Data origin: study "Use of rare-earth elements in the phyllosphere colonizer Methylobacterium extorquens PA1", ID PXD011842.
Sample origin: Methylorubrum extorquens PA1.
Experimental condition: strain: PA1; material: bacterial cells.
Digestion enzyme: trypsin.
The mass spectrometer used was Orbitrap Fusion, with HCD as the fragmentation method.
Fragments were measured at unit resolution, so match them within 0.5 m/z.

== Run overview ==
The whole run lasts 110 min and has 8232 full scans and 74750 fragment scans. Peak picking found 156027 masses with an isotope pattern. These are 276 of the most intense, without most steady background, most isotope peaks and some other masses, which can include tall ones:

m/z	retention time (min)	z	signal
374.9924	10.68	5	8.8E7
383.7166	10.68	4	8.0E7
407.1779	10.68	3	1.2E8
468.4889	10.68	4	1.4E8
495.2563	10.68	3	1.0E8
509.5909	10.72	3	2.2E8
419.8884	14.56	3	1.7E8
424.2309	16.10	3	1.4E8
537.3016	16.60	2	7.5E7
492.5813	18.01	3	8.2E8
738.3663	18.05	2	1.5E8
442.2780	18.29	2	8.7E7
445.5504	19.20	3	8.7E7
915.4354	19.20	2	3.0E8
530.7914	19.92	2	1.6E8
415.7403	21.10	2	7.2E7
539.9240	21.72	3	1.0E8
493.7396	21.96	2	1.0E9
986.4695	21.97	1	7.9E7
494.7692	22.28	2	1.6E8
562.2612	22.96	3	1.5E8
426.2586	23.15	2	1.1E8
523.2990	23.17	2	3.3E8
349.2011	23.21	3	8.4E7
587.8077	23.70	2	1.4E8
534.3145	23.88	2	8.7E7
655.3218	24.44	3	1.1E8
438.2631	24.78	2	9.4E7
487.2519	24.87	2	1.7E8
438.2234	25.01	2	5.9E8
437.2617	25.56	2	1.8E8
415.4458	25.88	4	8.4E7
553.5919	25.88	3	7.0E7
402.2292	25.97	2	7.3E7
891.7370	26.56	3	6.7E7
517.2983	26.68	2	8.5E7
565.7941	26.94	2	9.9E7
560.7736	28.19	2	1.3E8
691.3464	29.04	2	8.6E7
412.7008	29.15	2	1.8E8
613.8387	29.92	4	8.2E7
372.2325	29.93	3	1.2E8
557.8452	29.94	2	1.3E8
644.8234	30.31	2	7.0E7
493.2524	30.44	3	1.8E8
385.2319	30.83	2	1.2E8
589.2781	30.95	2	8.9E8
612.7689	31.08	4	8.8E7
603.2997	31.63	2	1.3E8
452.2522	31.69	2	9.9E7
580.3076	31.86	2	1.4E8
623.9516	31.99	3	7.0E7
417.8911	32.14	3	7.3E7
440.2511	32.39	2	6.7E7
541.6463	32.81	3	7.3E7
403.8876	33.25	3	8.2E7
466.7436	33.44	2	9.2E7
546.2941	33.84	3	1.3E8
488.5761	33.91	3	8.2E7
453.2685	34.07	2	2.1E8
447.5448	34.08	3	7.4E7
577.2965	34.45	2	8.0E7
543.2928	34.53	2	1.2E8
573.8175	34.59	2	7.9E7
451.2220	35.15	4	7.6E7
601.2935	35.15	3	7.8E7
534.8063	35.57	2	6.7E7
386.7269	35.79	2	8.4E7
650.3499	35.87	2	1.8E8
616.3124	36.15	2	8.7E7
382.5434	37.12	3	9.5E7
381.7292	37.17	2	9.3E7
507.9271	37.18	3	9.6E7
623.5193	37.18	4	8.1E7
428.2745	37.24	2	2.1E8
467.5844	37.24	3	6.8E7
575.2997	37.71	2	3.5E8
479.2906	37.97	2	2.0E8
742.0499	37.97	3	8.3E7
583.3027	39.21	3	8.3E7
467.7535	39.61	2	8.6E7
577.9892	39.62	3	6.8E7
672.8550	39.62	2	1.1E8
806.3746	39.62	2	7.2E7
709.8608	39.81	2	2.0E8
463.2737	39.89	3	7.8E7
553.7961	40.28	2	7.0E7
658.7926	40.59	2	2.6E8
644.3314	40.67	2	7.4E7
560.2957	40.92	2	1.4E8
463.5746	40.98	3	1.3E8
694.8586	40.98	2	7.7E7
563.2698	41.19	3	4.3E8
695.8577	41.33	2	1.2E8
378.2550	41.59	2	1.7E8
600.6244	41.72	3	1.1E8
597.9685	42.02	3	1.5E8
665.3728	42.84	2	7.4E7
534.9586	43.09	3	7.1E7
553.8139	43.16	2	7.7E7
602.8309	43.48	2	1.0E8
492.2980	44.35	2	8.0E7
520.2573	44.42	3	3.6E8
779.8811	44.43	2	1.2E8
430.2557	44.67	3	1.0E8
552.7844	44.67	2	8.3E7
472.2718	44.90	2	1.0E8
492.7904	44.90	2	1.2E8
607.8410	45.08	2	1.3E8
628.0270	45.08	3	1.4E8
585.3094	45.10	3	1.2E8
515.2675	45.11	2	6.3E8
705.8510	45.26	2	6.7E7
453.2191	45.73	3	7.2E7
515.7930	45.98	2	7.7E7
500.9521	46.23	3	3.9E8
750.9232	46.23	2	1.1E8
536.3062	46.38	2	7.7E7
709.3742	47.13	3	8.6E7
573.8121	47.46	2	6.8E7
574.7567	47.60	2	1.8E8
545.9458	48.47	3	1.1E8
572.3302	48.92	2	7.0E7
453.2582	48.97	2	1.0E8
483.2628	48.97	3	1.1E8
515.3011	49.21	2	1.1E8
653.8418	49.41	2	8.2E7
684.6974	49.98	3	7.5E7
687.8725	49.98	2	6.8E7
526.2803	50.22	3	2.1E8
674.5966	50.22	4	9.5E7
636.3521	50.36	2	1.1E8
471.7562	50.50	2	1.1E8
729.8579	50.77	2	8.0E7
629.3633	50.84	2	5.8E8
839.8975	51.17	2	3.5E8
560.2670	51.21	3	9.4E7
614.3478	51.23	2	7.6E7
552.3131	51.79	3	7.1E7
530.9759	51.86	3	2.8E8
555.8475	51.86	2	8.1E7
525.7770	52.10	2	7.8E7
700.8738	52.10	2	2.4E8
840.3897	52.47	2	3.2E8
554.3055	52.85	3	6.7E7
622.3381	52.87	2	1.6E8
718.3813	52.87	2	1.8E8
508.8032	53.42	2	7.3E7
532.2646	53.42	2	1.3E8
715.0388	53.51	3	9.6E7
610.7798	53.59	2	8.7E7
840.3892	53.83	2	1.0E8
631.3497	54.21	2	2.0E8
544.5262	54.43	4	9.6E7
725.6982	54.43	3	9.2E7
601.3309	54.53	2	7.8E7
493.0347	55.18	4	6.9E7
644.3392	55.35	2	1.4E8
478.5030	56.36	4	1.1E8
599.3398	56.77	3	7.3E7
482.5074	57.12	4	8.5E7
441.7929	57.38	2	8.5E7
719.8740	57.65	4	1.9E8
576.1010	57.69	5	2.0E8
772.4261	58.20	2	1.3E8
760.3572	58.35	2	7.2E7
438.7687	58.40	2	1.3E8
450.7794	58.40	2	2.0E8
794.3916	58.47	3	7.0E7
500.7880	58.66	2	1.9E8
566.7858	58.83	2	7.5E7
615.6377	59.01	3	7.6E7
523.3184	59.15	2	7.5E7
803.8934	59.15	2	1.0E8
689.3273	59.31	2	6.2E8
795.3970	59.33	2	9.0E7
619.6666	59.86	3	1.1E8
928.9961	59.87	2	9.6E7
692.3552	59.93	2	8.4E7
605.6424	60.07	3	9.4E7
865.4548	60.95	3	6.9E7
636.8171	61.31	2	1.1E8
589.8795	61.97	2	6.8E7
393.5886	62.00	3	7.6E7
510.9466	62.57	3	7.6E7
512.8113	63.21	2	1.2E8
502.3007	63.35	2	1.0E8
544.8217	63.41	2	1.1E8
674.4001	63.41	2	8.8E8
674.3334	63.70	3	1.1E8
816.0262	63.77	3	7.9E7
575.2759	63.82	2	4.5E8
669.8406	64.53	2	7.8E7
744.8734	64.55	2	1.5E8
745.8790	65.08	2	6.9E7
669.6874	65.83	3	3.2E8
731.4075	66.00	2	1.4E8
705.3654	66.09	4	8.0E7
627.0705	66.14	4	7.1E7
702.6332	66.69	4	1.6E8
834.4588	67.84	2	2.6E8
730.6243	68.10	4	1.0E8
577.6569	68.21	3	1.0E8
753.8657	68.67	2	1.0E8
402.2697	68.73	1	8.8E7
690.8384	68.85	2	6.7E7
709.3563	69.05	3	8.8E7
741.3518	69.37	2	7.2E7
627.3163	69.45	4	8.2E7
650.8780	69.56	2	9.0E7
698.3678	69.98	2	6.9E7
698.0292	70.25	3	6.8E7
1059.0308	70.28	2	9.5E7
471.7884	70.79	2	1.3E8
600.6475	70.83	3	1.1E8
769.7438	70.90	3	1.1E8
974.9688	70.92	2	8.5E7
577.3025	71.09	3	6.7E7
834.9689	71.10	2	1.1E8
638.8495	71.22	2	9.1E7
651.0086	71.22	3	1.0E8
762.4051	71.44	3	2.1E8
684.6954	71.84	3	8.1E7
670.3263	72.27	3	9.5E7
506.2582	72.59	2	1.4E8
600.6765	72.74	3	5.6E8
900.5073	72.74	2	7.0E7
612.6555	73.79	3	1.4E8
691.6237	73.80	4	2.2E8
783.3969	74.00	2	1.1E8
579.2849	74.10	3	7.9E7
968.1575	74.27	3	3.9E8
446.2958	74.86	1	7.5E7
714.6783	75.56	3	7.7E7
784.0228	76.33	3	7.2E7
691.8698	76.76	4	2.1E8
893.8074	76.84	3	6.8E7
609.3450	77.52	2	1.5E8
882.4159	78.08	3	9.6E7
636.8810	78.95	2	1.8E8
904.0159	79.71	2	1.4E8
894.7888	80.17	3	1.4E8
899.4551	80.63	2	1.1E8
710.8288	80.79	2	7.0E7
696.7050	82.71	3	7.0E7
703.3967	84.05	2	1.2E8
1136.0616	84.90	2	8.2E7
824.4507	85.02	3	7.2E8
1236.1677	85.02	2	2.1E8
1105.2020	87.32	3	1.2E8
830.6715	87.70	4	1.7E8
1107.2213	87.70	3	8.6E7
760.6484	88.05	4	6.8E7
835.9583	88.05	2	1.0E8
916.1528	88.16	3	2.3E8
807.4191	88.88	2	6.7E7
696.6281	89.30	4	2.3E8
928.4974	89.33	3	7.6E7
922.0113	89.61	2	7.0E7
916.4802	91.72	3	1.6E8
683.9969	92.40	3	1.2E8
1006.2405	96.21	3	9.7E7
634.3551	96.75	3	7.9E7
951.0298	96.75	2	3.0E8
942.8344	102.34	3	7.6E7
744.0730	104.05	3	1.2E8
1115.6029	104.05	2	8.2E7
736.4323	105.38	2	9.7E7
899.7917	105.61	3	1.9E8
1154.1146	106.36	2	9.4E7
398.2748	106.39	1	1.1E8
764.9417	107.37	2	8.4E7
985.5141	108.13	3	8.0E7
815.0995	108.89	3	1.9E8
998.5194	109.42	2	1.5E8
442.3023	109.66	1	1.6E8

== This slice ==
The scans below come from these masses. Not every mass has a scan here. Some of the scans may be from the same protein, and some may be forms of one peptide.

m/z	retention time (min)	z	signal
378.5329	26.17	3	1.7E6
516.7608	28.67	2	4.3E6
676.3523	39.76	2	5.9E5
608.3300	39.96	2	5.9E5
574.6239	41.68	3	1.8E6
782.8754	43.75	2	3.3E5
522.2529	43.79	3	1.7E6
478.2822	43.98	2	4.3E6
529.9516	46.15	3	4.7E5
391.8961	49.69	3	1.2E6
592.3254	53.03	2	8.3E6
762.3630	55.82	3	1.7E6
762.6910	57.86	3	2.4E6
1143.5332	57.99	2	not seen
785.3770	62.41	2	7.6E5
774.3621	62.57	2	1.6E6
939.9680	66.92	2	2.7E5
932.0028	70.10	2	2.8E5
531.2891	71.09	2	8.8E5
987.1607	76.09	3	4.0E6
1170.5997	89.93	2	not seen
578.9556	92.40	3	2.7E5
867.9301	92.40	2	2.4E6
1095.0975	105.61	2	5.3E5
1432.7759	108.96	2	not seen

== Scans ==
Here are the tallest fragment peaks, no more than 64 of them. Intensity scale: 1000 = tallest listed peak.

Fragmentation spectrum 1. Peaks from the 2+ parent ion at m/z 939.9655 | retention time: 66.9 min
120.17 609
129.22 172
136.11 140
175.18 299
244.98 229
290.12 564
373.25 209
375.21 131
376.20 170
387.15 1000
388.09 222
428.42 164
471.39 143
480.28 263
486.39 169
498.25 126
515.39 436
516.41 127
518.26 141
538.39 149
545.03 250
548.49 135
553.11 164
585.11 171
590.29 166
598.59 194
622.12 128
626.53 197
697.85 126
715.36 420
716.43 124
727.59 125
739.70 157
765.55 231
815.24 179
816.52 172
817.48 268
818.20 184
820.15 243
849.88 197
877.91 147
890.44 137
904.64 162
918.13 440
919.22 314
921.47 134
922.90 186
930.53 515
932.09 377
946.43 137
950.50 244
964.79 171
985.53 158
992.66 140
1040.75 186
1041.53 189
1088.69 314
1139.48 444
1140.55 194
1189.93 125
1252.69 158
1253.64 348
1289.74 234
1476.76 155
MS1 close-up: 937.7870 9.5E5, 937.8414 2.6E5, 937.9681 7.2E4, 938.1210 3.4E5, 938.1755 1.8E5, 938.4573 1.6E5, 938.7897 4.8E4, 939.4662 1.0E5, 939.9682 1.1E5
Annotation:
- y_3+, 387.15
- imm F, 120.17
- y_2+ or b_3+, 290.12
- parent-H2O++, 930.53
- y_4+, 515.39
- y_6+, 715.36
- y_1+, 175.18
- y_12+, 1289.74
- y_3+ 13C, 388.09
- y_7+, 816.52
- b_5+, 518.26
- a_10+, 921.47
- a_4+, 375.21
- y_4+ 13C, 516.41
- y_4-NH3+, 498.25
- y_6+ 13C, 716.43
Peptide: AAFLDASDGTLTTVQPDR picked at isotope +1
Assignment confidence: fair
Protein: Cyclic di-GMP-binding protein (Mchl_1568, B7KST1, Methylorubrum extorquens), if the peptide is right

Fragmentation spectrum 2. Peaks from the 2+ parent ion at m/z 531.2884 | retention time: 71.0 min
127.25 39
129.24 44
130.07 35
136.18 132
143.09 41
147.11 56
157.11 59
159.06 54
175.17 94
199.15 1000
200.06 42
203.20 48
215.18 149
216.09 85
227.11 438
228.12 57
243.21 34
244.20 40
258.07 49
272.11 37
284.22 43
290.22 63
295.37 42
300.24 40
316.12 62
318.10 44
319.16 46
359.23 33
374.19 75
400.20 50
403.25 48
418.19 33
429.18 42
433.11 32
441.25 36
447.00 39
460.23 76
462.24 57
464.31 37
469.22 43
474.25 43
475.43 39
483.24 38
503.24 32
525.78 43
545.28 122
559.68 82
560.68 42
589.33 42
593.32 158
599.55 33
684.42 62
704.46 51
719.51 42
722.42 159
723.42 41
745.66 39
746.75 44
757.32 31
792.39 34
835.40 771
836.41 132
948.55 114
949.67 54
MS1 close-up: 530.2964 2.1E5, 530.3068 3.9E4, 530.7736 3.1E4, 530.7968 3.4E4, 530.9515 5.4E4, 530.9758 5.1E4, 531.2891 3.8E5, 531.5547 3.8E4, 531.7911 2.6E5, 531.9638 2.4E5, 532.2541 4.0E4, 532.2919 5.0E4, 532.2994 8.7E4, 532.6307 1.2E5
Annotation:
- a_2+, 199.15
- y_6+, 835.40
- b_2+, 227.11
- y_5+, 722.42
- y_4+, 593.32
- y_6+ 13C, 836.41
- y_7+, 948.55
- y_3+, 462.24
- y_1+, 147.11
- y_7+ 13C, 949.67
- imm W, 159.06
- b_4+, 469.22
- y_5+ 13C, 723.42
Peptide: ILLEMWEK
Assignment confidence: firm
Protein: 2-dehydropantoate 2-reductase (panE, A0AAX3W9E3, Methylorubrum extorquens)

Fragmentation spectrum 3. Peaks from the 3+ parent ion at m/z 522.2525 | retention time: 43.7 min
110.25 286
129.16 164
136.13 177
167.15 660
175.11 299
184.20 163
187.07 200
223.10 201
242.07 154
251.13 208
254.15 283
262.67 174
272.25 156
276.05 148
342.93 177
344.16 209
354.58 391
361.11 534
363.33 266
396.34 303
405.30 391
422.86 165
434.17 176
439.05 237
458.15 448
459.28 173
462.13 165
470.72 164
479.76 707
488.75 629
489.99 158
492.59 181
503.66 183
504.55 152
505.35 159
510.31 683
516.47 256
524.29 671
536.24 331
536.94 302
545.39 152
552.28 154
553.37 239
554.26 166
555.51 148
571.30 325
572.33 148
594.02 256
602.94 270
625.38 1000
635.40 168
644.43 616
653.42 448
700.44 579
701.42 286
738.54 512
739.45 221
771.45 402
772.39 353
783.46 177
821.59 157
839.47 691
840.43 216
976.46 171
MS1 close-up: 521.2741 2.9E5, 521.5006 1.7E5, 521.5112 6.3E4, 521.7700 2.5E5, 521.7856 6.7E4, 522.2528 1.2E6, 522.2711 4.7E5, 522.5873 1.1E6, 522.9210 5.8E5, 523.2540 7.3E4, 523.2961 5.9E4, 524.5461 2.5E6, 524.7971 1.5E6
Annotation:
- y_5+, 625.38
- y_12+++ or y_8-H2O++, 479.76
- y_7+, 839.47
- y_4+, 524.29
- y_8++, 488.75
- b_3+ or y_3+, 361.11
- y_6+, 738.54
- y_11++, 653.42
- b_7-H2O++, 405.30
- b_5-H2O+, 571.30
- y_1+, 175.11
- imm H, 110.25
- y_10++ or b_10++, 602.94
- parent-H2O+++, 516.47
- b_10-H2O++ or y_10-H2O++, 594.02
- y_6+ 13C, 739.45
- y_7+ 13C, 840.43
- b_3-NH3+ or y_3-NH3+, 344.16
- imm Y, 136.13
- y_4++, 262.67
- y_8+, 976.46
- b_8++, 470.72
- y_9++, 545.39
- b_5-H2O+ 13C, 572.33
Peptide: QMTDLHTLTYGER
Assignment confidence: firm
Protein: 2-dehydropantoate 2-reductase (panE, A0AAX3W9E3, Methylorubrum extorquens)

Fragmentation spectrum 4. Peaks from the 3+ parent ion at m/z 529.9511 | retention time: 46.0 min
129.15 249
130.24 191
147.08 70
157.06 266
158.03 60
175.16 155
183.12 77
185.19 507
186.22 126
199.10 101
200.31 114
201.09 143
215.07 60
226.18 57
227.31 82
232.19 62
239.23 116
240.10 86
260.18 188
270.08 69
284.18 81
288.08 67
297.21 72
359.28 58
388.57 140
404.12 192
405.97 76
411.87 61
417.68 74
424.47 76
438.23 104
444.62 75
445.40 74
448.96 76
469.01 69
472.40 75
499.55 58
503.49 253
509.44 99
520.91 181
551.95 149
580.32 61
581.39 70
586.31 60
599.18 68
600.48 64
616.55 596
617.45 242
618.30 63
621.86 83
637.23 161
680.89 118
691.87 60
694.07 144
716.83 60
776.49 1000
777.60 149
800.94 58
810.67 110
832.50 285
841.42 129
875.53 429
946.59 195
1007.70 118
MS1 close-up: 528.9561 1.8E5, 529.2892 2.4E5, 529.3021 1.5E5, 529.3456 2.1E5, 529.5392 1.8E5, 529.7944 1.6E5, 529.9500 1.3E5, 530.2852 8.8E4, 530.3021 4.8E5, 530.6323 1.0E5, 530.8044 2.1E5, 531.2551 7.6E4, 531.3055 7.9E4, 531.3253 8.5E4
Annotation: nothing assigned
Peptide: not identified

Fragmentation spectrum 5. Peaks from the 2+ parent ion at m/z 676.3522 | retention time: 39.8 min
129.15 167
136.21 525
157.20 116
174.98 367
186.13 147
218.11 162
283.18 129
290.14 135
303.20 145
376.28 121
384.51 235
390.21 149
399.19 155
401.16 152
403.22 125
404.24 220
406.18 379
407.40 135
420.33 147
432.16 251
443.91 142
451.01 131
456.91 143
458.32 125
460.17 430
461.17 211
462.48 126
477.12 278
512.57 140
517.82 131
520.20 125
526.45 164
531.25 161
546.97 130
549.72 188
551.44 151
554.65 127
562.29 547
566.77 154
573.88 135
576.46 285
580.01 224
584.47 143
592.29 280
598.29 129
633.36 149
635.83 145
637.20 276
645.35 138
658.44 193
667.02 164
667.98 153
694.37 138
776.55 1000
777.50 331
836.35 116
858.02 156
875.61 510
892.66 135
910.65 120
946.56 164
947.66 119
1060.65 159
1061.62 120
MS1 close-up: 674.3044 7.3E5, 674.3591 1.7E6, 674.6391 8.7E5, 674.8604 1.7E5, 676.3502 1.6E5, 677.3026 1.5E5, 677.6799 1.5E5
Annotation:
- y_7+, 776.55
- y_5+, 562.29
- imm Y, 136.21
- y_8+, 875.61
- b_5-NH3+, 460.17
- b_4+, 406.18
- y_1+, 174.98
- y_7+ 13C, 777.50
- b_6+, 576.46
- b_5+, 477.12
- b_2+, 129.15
- y_9+, 946.56
- y_10+, 1060.65
- y_3+, 390.21
- y_2+, 303.20
- y_10+ 13C, 1061.62
- y_9+ 13C, 947.66
- y_1-H2O+, 157.20
Peptide: AGYNAVTLTASQR
Assignment confidence: firm
Protein: Cyclic di-GMP-binding protein (Mchl_1568, B7KST1, Methylorubrum extorquens)

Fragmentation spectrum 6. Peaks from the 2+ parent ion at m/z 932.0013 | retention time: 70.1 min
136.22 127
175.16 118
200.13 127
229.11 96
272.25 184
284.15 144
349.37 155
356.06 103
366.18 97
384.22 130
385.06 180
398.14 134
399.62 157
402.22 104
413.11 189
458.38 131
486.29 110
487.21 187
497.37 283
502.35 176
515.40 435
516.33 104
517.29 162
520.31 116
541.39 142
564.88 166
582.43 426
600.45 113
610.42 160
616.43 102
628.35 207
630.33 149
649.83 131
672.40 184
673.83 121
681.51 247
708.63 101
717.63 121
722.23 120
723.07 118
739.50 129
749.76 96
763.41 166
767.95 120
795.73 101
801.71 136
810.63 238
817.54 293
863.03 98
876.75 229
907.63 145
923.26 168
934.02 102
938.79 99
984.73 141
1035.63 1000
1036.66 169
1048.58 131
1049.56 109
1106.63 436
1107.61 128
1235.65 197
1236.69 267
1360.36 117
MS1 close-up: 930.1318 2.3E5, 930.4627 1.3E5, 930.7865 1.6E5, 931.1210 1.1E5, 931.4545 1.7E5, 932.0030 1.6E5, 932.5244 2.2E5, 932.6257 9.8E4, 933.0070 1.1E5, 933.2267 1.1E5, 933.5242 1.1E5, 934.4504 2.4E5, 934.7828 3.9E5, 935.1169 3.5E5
Annotation:
- y_10+, 1035.63
- y_11+, 1106.63
- b_6+, 515.40
- y_5+, 582.43
- b_6-H2O+, 497.37
- y_6+, 681.51
- y_16++ or b_9-H2O+, 810.63
- b_7+, 628.35
- y_12+, 1235.65
- y_2+, 272.25
- y_10+ 13C, 1036.66
- parent-H2O++, 923.26
- b_7-H2O+, 610.42
- b_10-H2O+, 907.63
- b_5-H2O+, 384.22
- b_8-H2O+, 739.50
- y_11+ 13C, 1107.61
- y_1+, 175.16
- a_7+, 600.45
- b_6+ 13C, 516.33
- b_5+, 402.22
Peptide: SGVTGLIEAPAADVPVNPR
Assignment confidence: firm
Protein: Cyclic di-GMP-binding protein (Mchl_1568, B7KST1, Methylorubrum extorquens)

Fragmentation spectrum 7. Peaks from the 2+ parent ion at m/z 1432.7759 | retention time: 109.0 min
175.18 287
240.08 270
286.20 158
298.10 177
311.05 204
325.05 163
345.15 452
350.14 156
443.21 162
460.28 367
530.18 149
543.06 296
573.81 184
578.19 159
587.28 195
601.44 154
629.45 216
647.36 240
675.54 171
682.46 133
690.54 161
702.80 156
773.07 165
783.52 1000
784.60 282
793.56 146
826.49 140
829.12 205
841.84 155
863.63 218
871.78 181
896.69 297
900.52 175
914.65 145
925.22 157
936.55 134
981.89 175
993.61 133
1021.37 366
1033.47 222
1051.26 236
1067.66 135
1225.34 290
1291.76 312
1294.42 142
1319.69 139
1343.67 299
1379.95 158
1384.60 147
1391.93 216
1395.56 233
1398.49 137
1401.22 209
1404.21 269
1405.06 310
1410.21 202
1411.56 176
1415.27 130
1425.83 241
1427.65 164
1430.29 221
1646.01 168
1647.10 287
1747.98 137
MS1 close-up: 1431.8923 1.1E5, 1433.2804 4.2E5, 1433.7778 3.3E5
Annotation:
- y_7+, 783.52
- y_3+, 345.15
- y_4+, 460.28
- y_8+, 896.69
- y_1+, 175.18
- y_7+ 13C, 784.60
- b_6-H2O+, 647.36
- y_22++, 1051.26
- b_8+, 863.63
- y_17+, 1646.01
- y_4-NH3+, 443.21
- b_5+, 578.19
- b_3+, 350.14
Peptide: AYDLDSVVADVAPAVGPGTAVLPILN(deam)GLR
Assignment confidence: good
Protein: 2-dehydropantoate 2-reductase (panE, A0AAX3W9E3, Methylorubrum extorquens)

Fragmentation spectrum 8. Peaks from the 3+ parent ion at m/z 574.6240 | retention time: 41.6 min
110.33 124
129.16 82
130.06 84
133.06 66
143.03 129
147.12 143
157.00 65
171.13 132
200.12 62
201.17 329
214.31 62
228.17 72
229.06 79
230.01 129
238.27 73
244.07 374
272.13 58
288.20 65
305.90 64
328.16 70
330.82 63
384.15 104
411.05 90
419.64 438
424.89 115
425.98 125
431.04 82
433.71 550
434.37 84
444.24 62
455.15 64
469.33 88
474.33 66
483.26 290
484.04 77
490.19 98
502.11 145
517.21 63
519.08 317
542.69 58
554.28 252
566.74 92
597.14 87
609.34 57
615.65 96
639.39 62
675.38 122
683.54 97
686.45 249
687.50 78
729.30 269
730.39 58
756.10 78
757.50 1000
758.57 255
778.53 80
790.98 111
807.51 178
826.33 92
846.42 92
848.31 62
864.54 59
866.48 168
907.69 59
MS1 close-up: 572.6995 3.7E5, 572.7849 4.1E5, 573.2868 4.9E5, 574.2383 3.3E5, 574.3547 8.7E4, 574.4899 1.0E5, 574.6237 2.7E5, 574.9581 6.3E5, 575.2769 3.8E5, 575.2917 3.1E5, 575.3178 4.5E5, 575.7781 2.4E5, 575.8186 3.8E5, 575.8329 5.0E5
Annotation:
- y_7+, 757.50
- b_8++, 433.71
- y_3++, 201.17
- b_10++, 519.08
- b_9++, 483.26
- b_7+, 729.30
- y_7+ 13C, 758.57
- b_11++, 554.28
- y_6+, 686.45
- b_8+, 866.48
- b_8-H2O++, 424.89
- y_6+ 13C, 687.50
- b_4+, 444.24
- b_7+ 13C, 730.39
Peptide: DGRDVADHVAALTPER
Assignment confidence: firm
Protein: Glycosyltransferase (KEC54_01050, A0AAX3WI63, Methylorubrum extorquens)

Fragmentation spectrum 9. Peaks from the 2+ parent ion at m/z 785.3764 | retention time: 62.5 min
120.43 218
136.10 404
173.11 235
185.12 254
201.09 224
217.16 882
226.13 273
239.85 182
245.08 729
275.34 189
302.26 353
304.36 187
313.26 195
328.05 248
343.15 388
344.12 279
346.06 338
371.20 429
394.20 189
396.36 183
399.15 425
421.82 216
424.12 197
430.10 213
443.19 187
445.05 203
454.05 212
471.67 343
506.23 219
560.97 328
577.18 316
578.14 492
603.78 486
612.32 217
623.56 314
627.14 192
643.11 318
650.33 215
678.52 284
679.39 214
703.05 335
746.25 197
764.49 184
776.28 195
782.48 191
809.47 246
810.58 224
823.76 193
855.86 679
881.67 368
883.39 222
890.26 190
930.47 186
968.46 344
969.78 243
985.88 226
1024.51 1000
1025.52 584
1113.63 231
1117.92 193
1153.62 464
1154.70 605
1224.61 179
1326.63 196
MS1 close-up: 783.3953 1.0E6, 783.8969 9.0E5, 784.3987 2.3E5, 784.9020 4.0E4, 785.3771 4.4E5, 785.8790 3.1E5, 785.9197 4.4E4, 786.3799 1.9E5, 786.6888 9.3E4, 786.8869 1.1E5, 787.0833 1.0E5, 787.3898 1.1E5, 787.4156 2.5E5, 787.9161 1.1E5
Annotation:
- y_10+, 1024.51
- a_2+, 217.16
- b_2+, 245.08
- y_10+ 13C, 1025.52
- y_11+, 1153.62
- b_4-H2O+, 399.15
- b_3+, 346.06
- y_5+, 577.18
- y_6+, 678.52
- b_3-H2O+, 328.05
- y_7+, 809.47
- y_4+, 506.23
- parent-H2O++, 776.28
- y_12+, 1224.61
Peptide: MLTAEGSAMTASMLR
Assignment confidence: firm
Protein: 2-dehydropantoate 2-reductase (panE, A0AAX3W9E3, Methylorubrum extorquens)

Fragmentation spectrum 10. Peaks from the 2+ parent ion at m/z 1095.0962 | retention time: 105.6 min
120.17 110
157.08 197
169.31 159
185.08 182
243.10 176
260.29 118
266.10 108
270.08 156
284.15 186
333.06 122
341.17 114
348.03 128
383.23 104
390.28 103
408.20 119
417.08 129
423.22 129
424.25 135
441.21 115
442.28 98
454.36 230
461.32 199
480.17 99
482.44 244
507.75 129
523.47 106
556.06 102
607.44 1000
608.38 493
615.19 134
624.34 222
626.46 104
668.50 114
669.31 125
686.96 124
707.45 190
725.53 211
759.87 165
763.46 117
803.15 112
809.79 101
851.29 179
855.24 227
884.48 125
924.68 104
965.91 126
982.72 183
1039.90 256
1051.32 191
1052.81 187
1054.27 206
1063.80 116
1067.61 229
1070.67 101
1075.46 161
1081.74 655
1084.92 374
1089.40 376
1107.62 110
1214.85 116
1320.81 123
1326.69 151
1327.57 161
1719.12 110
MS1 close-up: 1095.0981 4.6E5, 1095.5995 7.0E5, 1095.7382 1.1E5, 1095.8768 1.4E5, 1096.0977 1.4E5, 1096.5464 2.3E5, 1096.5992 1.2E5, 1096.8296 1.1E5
Annotation:
- y_5+, 607.44
- y_5+ 13C, 608.38
- b_5-H2O+, 454.36
- a_11+, 1067.61
- a_2+, 157.08
- b_2+, 185.08
- y_2-NH3+, 243.10
- y_3+, 423.22
- y_2+, 260.29
- b_8-H2O+, 763.46
- b_7+, 668.50
- imm F, 120.17
- y_8+, 924.68
Peptide: ALEASPVLNEALGAFVPSYLK
Assignment confidence: good
Protein: Glutamine synthetase, type III (Mchl_1941, B7KVY8, Methylorubrum extorquens)

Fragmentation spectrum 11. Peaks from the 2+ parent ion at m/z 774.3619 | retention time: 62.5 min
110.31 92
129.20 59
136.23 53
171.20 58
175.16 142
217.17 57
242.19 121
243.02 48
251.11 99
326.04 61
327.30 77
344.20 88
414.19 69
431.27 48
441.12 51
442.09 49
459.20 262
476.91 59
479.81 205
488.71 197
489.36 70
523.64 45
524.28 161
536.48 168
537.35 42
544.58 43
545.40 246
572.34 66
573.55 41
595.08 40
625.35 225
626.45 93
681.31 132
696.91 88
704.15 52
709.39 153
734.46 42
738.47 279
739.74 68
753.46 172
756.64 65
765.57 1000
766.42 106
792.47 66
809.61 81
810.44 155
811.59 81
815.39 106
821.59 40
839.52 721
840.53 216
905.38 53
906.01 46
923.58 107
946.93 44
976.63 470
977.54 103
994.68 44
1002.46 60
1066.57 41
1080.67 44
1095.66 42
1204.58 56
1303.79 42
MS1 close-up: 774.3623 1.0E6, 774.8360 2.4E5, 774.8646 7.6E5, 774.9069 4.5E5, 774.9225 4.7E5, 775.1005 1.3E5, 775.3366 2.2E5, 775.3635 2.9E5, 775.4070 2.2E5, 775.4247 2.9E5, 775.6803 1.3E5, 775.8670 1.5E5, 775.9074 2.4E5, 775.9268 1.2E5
Compared with scan 3, the neutral mass is about 17.03 Da lighter. Shared peaks include that scan's y_1+, y_4+, y_5+, y_6+, y_7+, y_8+, y_8++ and y_9++.
Annotation:
- parent-H2O++, 765.57
- y_7+, 839.52
- y_8+, 976.63
- y_6+, 738.47
- b_4+, 459.20
- y_9++, 545.40
- y_5+, 625.35
- y_7+ 13C, 840.53
- y_8-H2O++, 479.81
- y_8++, 488.71
- y_9-H2O++, 536.48
- y_4+, 524.28
- b_7+, 810.44
- b_6+, 709.39
- y_1+, 175.16
- b_8+, 923.58
- y_8+ 13C, 977.54
- y_5+ 13C, 626.45
- imm H, 110.31
- b_3+, 344.20
- b_7+ 13C, 811.59
- b_3-NH3+, 327.30
- b_5+, 572.34
- b_7-H2O+, 792.47
- y_10+, 1204.58
- imm Y, 136.23
- b_4-H2O+, 441.12
- a_4+, 431.27
- y_7-H2O+, 821.59
Peptide: (pyro)-QMTDLHTLTYGER
Assignment confidence: firm
Protein: 2-dehydropantoate 2-reductase (panE, A0AAX3W9E3, Methylorubrum extorquens)

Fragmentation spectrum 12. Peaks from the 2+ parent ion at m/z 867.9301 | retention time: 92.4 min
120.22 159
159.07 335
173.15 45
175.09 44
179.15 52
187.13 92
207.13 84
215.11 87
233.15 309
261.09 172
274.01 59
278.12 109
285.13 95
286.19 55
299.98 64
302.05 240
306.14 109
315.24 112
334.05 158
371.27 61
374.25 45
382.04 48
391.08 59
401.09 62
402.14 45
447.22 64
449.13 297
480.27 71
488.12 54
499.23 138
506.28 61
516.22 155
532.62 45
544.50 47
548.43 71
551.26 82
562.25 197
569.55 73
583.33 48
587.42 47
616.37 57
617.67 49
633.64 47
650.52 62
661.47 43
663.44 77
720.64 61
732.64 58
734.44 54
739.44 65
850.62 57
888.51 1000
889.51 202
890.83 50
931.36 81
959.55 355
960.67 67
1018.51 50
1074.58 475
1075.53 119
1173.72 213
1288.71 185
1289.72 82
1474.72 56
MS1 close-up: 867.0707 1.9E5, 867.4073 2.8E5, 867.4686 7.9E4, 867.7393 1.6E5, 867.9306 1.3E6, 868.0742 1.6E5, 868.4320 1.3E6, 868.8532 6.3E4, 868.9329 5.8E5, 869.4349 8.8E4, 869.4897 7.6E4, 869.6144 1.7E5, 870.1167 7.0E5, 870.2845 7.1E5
Annotation:
- y_8+, 888.51
- y_10+, 1074.58
- y_9+, 959.55
- imm W, 159.07
- a_2+, 233.15
- y_11+, 1173.72
- y_8+ 13C, 889.51
- b_4+, 562.25
- y_12+, 1288.71
- b_2+, 261.09
- imm F, 120.22
- y_10+ 13C, 1075.53
- y_2+, 306.14
- y_12+ 13C, 1289.72
- y_9++, 480.27
- y_9+ 13C, 960.67
- b_3+, 447.22
- y_4+, 506.28
- y_6+, 720.64
- y_13+, 1474.72
- b_4-H2O+, 544.50
- y_11++, 587.42
- y_1+, 175.09
- b_5+, 661.47
Peptide: IFWDVDAPATLAEMR
Assignment confidence: firm
Protein: Glycosyltransferase (KEC54_01050, A0AAX3WI63, Methylorubrum extorquens)

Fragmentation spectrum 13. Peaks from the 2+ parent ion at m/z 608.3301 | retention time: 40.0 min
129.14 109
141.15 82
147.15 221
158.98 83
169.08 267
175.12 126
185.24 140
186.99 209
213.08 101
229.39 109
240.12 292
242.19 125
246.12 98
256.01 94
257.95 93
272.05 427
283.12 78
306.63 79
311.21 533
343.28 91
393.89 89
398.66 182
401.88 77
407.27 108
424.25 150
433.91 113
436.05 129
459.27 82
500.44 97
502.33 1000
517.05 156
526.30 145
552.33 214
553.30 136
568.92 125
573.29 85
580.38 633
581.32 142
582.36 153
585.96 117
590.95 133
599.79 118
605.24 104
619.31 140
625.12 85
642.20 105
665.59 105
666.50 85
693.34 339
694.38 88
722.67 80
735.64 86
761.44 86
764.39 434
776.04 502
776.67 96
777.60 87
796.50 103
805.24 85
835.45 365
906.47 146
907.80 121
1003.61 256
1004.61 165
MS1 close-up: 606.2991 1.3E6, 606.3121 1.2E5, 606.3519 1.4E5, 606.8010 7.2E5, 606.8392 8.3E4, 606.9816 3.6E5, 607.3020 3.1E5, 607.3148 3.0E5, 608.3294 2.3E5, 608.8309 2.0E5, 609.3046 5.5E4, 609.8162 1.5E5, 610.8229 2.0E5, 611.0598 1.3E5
Annotation:
- y_10++, 502.33
- y_5+, 580.38
- y_7+, 764.39
- y_8+, 835.45
- y_6+, 693.34
- y_10+, 1003.61
- y_10+ 13C, 1004.61
- a_5+, 424.25
- y_9+, 906.47
- y_5+ 13C, 581.32
- a_2+, 185.24
- y_1+, 175.12
- b_2+, 213.08
- y_6+ 13C, 694.38
Peptide: LVPAAAIGSTC(cam)R
Assignment confidence: firm
Protein: Glutamine synthetase, type III (Mchl_1941, B7KVY8, Methylorubrum extorquens)

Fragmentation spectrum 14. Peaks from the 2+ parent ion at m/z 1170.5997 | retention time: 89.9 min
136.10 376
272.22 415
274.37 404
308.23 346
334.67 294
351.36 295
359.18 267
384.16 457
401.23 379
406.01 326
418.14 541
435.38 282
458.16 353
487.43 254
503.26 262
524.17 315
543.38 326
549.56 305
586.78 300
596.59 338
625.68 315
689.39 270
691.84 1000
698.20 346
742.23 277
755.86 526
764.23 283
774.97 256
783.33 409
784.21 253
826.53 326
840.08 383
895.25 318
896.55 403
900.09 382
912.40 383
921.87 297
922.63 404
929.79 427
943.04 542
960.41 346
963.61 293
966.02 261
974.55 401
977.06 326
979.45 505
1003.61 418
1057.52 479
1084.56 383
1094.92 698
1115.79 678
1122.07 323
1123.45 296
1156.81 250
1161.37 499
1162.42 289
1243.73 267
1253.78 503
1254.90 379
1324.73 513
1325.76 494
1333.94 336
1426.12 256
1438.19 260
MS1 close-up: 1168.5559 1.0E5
Annotation: nothing assigned
Peptide: unidentified

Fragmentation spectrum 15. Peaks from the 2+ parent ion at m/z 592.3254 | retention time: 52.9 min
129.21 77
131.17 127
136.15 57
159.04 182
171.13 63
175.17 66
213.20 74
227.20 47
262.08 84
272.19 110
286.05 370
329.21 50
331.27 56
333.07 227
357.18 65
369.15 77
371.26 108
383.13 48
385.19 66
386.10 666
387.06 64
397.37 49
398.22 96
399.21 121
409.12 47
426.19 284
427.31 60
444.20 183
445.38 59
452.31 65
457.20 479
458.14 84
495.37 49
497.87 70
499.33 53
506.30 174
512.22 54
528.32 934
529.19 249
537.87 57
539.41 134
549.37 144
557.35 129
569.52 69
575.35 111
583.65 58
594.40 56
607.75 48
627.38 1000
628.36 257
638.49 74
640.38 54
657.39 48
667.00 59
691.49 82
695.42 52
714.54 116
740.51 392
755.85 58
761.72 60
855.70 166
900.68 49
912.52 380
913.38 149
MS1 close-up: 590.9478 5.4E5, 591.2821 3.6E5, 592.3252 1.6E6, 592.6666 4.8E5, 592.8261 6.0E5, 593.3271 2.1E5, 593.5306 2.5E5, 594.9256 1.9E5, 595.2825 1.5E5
Annotation:
- y_7+, 627.38
- y_6+, 528.32
- y_4+, 386.10
- y_5+, 457.20
- y_8+, 740.51
- y_10+, 912.52
- b_5-H2O+, 426.19
- y_7+ 13C, 628.36
- y_6+ 13C, 529.19
- b_5+, 444.20
- b_2+, 159.04
- y_10+ 13C, 913.38
- b_6+, 557.35
- a_2+, 131.17
- b_3+, 272.19
- y_5+ 13C, 458.14
- y_4-NH3+, 369.15
- b_7-H2O+, 638.49
- y_1+, 175.17
- y_4+ 13C, 387.06
- b_5-H2O+ 13C, 427.31
- b_5+ 13C, 445.38
- b_4+, 329.21
Peptide: SALGDIVAAPGGR
Assignment confidence: firm
Protein: 2-dehydropantoate 2-reductase (panE, A0AAX3W9E3, Methylorubrum extorquens)

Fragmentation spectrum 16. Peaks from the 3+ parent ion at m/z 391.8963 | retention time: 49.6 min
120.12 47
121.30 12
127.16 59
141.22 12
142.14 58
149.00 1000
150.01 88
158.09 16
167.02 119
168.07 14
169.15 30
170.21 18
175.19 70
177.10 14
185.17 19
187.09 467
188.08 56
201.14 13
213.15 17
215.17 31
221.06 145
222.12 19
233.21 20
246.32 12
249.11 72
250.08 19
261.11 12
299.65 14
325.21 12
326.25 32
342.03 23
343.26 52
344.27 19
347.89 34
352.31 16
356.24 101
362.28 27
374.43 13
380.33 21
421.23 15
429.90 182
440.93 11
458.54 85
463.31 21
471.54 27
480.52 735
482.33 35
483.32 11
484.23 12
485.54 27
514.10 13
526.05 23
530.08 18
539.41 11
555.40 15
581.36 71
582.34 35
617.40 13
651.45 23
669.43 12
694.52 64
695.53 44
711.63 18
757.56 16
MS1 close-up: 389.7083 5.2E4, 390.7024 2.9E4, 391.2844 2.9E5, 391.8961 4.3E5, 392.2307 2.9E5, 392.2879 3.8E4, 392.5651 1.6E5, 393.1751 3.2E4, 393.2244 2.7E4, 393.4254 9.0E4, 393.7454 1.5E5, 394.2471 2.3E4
Annotation:
- y_8++, 480.52
- a_2+, 187.09
- y_7++, 429.90
- y_6++, 356.24
- y_1+, 175.19
- y_6-NH3+, 694.52
- y_3+, 343.26
- imm F, 120.12
- y_4-NH3+, 482.33
- y_3-NH3+, 326.25
- b_2+, 215.17
- b_4+, 463.31
- y_4-NH3+ 13C, 483.32
Peptide: DVTFLVRPAR
Assignment confidence: firm
Protein: 2-dehydropantoate 2-reductase (panE, A0AAX3W9E3, Methylorubrum extorquens)

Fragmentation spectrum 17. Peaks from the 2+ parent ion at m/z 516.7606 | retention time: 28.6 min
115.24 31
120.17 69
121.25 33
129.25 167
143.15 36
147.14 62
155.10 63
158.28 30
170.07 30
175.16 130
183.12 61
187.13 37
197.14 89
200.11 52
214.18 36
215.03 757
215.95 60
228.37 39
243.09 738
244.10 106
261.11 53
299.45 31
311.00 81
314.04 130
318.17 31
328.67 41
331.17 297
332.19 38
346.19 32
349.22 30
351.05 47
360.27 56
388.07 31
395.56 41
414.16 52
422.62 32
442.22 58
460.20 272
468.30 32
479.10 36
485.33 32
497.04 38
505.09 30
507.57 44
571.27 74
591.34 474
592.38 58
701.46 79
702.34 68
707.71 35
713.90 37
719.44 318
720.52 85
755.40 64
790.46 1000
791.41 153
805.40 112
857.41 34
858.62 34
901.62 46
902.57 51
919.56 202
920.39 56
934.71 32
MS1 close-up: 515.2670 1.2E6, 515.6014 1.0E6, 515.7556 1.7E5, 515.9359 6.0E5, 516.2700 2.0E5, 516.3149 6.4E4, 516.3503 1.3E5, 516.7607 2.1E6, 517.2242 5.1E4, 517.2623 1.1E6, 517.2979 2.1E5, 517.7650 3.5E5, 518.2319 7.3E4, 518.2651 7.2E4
Annotation:
- y_7+, 790.46
- a_2+, 215.03
- b_2+, 243.09
- y_5+, 591.34
- y_6+, 719.44
- y_3+, 331.17
- y_4+, 460.20
- y_8+, 919.56
- y_7+ 13C, 791.41
- b_3+, 314.04
- y_1+, 175.16
- y_6+ 13C, 720.52
- y_6-H2O+, 701.46
- y_5+ 13C, 592.38
- y_8+ 13C, 920.39
Peptide: IEAQMEGVR
Assignment confidence: firm
Protein: 2-dehydropantoate 2-reductase (panE, A0AAX3W9E3, Methylorubrum extorquens)

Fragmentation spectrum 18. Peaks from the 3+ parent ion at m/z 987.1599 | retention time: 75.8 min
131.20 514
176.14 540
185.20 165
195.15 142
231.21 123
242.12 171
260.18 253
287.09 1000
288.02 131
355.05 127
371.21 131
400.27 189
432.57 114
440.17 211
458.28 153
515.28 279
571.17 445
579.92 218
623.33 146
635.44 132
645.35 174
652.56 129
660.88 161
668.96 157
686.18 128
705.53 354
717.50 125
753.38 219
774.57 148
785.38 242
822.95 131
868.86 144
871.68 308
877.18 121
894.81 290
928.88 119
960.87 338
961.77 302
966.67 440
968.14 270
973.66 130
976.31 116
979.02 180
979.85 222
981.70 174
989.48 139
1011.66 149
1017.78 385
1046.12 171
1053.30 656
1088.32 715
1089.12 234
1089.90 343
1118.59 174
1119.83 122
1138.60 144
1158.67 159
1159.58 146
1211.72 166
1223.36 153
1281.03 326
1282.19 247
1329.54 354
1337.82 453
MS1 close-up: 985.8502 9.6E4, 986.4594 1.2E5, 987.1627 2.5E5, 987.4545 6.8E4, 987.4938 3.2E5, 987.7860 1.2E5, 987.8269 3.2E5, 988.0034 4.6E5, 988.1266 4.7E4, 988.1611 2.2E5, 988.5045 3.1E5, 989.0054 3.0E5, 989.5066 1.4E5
Annotation: nothing assigned
Peptide: no peptide assigned

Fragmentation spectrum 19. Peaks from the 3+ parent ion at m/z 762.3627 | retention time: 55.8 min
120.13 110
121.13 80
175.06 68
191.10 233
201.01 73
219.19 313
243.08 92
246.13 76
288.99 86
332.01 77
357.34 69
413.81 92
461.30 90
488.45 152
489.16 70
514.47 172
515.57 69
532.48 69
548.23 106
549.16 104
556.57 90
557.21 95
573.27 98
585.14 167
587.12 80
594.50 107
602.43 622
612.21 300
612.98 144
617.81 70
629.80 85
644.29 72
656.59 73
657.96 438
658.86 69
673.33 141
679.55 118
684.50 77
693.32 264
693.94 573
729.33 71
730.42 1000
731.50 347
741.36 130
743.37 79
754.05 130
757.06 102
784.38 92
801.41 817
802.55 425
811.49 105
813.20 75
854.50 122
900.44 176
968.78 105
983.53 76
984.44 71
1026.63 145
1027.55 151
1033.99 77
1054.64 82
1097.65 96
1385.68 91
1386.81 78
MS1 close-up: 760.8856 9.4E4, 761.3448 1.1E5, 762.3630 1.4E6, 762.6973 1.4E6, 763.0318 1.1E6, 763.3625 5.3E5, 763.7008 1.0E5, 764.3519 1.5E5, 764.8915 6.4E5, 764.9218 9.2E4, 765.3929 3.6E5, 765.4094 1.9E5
Annotation:
- y_8+, 730.42
- y_9+, 801.41
- y_6+, 602.43
- b_11++, 657.96
- y_9+ 13C, 802.55
- y_8+ 13C, 731.50
- b_2+, 219.19
- b_12++, 693.32
- a_2+, 191.10
- y_10+, 900.44
- y_5+, 488.45
- b_9+, 1026.63
- y_7+, 673.33
- imm F, 120.13
- y_9-NH3+, 784.38
- b_12+, 1385.68
- b_4+, 461.30
- b_12+ 13C, 1386.81
- b_12-H2O++, 684.50
- y_20++, 1033.99
- y_2+, 246.13
- b_2-H2O+, 201.01
- b_5+, 532.48
- y_1+, 175.06
Peptide: AFIEALHDEC(cam)QAVAGANGNAAR
Assignment confidence: firm
Protein: 2-dehydropantoate 2-reductase (panE, A0AAX3W9E3, Methylorubrum extorquens)

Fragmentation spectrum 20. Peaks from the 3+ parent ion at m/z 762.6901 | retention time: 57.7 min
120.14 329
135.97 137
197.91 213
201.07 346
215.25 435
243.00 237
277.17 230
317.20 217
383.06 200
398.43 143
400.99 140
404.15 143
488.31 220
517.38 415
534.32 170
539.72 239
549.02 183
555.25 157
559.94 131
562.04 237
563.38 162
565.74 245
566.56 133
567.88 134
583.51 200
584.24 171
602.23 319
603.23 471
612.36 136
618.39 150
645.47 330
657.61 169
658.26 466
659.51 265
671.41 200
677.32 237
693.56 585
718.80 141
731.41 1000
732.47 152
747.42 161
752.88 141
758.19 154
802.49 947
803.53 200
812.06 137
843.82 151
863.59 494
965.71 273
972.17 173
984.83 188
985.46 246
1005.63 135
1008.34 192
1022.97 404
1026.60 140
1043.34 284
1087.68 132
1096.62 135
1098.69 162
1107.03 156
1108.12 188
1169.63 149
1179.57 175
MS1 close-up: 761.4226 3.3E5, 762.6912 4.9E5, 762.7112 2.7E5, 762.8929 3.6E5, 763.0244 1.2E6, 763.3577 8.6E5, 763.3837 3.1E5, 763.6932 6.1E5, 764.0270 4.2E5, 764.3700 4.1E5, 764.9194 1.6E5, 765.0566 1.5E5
Against scan 19, the neutral mass is about 0.98 Da heavier. Shared peaks include scan 19's b_9+, b_11++, b_12++ and y_5+.
Annotation:
- y_8+, 731.41
- y_9+, 802.49
- b_12++, 693.56
- y_6+, 603.23
- b_11++, 658.26
- b_2-H2O+, 201.07
- b_6+, 645.47
- imm F, 120.14
- b_19++, 985.46
- y_5+, 488.31
- y_3+, 317.20
- y_9+ 13C, 803.53
- y_21++, 1108.12
- y_8+ 13C, 732.47
- y_15++, 752.88
- b_9+, 1026.60
Peptide: AFIEALHDEC(cam)QAVAGAN(deam)GNAAR
Assignment confidence: good
Protein: 2-dehydropantoate 2-reductase (panE, A0AAX3W9E3, Methylorubrum extorquens)

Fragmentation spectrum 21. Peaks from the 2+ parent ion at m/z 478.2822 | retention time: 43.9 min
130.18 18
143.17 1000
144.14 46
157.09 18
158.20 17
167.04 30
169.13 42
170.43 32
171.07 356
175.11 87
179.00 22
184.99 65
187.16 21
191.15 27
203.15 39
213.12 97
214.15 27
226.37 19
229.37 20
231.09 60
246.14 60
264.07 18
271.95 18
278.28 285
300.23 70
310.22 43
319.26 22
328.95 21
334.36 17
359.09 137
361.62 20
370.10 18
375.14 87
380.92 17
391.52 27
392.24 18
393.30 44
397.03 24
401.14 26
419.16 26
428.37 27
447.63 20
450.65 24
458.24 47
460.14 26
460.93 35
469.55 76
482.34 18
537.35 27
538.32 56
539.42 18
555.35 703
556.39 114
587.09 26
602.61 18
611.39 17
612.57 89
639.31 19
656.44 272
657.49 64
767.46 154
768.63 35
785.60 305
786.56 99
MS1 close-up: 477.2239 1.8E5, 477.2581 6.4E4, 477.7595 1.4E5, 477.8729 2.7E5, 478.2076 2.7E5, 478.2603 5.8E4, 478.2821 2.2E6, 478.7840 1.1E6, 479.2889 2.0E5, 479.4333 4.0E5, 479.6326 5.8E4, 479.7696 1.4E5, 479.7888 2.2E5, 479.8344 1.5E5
Annotation:
- a_2+, 143.17
- y_5+, 555.35
- b_2+, 171.07
- y_7+, 785.60
- y_5++, 278.28
- y_6+, 656.44
- y_7-H2O+, 767.46
- y_3+, 359.09
- y_5+ 13C, 556.39
- y_7+ 13C, 786.56
- y_1+, 175.11
- b_3+, 300.23
- y_6+ 13C, 657.49
- y_2+, 246.14
- y_5-NH3+, 538.32
- y_4+, 458.24
- y_7++, 393.30
- y_7-H2O+ 13C, 768.63
- y_5-H2O+, 537.35
- b_4+, 401.14
- y_5-NH3+ 13C, 539.42
Peptide: GIETPVLAR
Assignment confidence: firm
Protein: 2-dehydropantoate 2-reductase (panE, A0AAX3W9E3, Methylorubrum extorquens)

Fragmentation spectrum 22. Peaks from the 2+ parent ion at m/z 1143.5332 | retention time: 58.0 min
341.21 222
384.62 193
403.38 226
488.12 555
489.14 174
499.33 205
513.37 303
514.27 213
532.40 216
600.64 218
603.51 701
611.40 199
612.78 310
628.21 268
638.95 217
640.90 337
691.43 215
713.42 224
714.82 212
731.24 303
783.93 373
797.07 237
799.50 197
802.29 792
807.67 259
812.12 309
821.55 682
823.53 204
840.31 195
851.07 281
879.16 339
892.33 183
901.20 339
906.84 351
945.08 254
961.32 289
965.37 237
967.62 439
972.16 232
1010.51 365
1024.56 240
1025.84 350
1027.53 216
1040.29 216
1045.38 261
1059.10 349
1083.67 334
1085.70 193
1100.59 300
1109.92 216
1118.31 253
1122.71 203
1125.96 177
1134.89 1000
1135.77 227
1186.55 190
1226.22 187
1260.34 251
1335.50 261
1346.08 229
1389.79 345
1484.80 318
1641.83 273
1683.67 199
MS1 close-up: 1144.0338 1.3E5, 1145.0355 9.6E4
The same neutral mass as scan 20, at another charge and at about the same time. Recurring here: that scan's y_5+, y_6+, y_8+ and y_9+.
Annotation:
- parent-H2O++, 1134.89
- y_9+, 802.29
- y_6+, 603.51
- y_16++, 821.55
- y_5+, 488.12
- y_14+, 1389.79
- y_10+, 901.20
- b_13+, 1484.80
- y_8+, 731.24
- y_12+, 1100.59
- y_16+, 1641.83
- y_8-H2O+, 713.42
- b_5+, 532.40
- b_16+, 1683.67
- b_10+, 1186.55
- y_5+ 13C, 489.14
Peptide: AFIEALHDEC(cam)QAVAGAN(deam)GNAAR
Assignment confidence: good
Lower-ranked matches: AFIEALHDEC(cam)QAVAGANGN(deam)AAR - speculative
Protein: 2-dehydropantoate 2-reductase (panE, A0AAX3W9E3, Methylorubrum extorquens)

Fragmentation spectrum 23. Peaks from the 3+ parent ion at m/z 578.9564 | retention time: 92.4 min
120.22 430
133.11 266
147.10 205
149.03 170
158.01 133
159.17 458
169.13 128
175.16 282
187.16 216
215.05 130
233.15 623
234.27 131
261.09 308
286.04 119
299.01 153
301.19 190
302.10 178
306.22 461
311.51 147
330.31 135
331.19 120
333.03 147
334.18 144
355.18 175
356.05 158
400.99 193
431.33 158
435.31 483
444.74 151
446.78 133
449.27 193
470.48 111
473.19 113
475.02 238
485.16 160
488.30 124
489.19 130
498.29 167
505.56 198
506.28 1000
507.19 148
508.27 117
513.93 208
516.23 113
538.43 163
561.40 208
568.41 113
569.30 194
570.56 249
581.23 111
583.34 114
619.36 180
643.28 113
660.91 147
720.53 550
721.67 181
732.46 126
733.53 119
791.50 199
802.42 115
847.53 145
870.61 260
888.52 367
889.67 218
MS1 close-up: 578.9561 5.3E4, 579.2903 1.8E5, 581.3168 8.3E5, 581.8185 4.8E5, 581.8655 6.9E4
The same neutral mass as scan 12, at another charge and at about the same time. The peaks in common include scan 12's b_2+, y_1+, y_2+, y_4+, y_6+ and y_8+.
Annotation:
- y_4+, 506.28
- a_2+, 233.15
- y_6+, 720.53
- y_3+, 435.31
- y_2+, 306.22
- imm W, 159.17
- imm F, 120.22
- y_8+, 888.52
- b_2+, 261.09
- y_1+, 175.16
- y_8+ 13C, 889.67
- y_7+, 791.50
- y_6+ 13C, 721.67
- y_5+, 619.36
- y_8++, 444.74
- y_4+ 13C, 507.19
- b_7+, 847.53
- y_4-H2O+, 488.30
Peptide: IFWDVDAPATLAEMR
Assignment confidence: firm
Protein: Glycosyltransferase (KEC54_01050, A0AAX3WI63, Methylorubrum extorquens)

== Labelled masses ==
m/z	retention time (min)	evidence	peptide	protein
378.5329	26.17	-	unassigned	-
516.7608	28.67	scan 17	IEAQMEGVR	panE
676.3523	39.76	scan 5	AGYNAVTLTASQR	Cyclic di-GMP-binding protein (B7KST1)
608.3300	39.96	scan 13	LVPAAAIGSTC(cam)R	Glutamine synthetase, type III (B7KVY8)
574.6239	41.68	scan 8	DGRDVADHVAALTPER	Glycosyltransferase (A0AAX3WI63)
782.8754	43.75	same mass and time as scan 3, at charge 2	QMTDLHTLTYGER	panE
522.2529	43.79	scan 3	QMTDLHTLTYGER	panE
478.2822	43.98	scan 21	GIETPVLAR	panE
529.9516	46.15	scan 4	unassigned	-
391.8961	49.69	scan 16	DVTFLVRPAR	panE
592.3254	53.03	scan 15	SALGDIVAAPGGR	panE
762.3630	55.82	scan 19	AFIEALHDEC(cam)QAVAGANGNAAR	panE
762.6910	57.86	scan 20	AFIEALHDEC(cam)QAVAGAN(deam)GNAAR	panE
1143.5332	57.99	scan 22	AFIEALHDEC(cam)QAVAGAN(deam)GNAAR (site uncertain)	panE
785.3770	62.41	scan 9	MLTAEGSAMTASMLR	panE
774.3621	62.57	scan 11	(pyro)-QMTDLHTLTYGER	panE
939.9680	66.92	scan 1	AAFLDASDGTLTTVQPDR picked at isotope +1 (uncertain)	Cyclic di-GMP-binding protein (B7KST1), if the peptide is right
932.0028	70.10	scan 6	SGVTGLIEAPAADVPVNPR	Cyclic di-GMP-binding protein (B7KST1)
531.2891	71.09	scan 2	ILLEMWEK	panE
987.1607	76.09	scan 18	unassigned	-
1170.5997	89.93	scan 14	unassigned	-
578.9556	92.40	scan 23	IFWDVDAPATLAEMR	Glycosyltransferase (A0AAX3WI63)
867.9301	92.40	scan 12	IFWDVDAPATLAEMR	Glycosyltransferase (A0AAX3WI63)
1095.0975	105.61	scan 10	ALEASPVLNEALGAFVPSYLK	Glutamine synthetase, type III (B7KVY8)
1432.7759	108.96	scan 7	AYDLDSVVADVAPAVGPGTAVLPILN(deam)GLR	panE

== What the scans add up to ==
- Scans 2, 3, 7, 9, 11, 15, 16, 17, 19, 20, 21 and 22: 9 peptides of 2-dehydropantoate 2-reductase (panE, A0AAX3W9E3, Methylorubrum extorquens). These scans cover residues 25-34, 80-108, 141-153, 164-172, 181-188, 204-238, 248-262 and 287-295 of its 312 residues.
- Scans 5 and 6: 2 peptides of Cyclic di-GMP-binding protein (Mchl_1568, B7KST1, Methylorubrum extorquens). These scans cover residues 198-210 and 740-758 of its 880 residues. Scan 1 may belong here too.
- Scans 8, 12 and 23: 2 peptides of Glycosyltransferase (KEC54_01050, A0AAX3WI63, Methylorubrum extorquens). These scans cover residues 111-125 and 307-322 of its 368 residues.
- Scans 10 and 13: 2 peptides of Glutamine synthetase, type III (Mchl_1941, B7KVY8, Methylorubrum extorquens). These scans cover residues 32-43 and 388-408 of its 432 residues.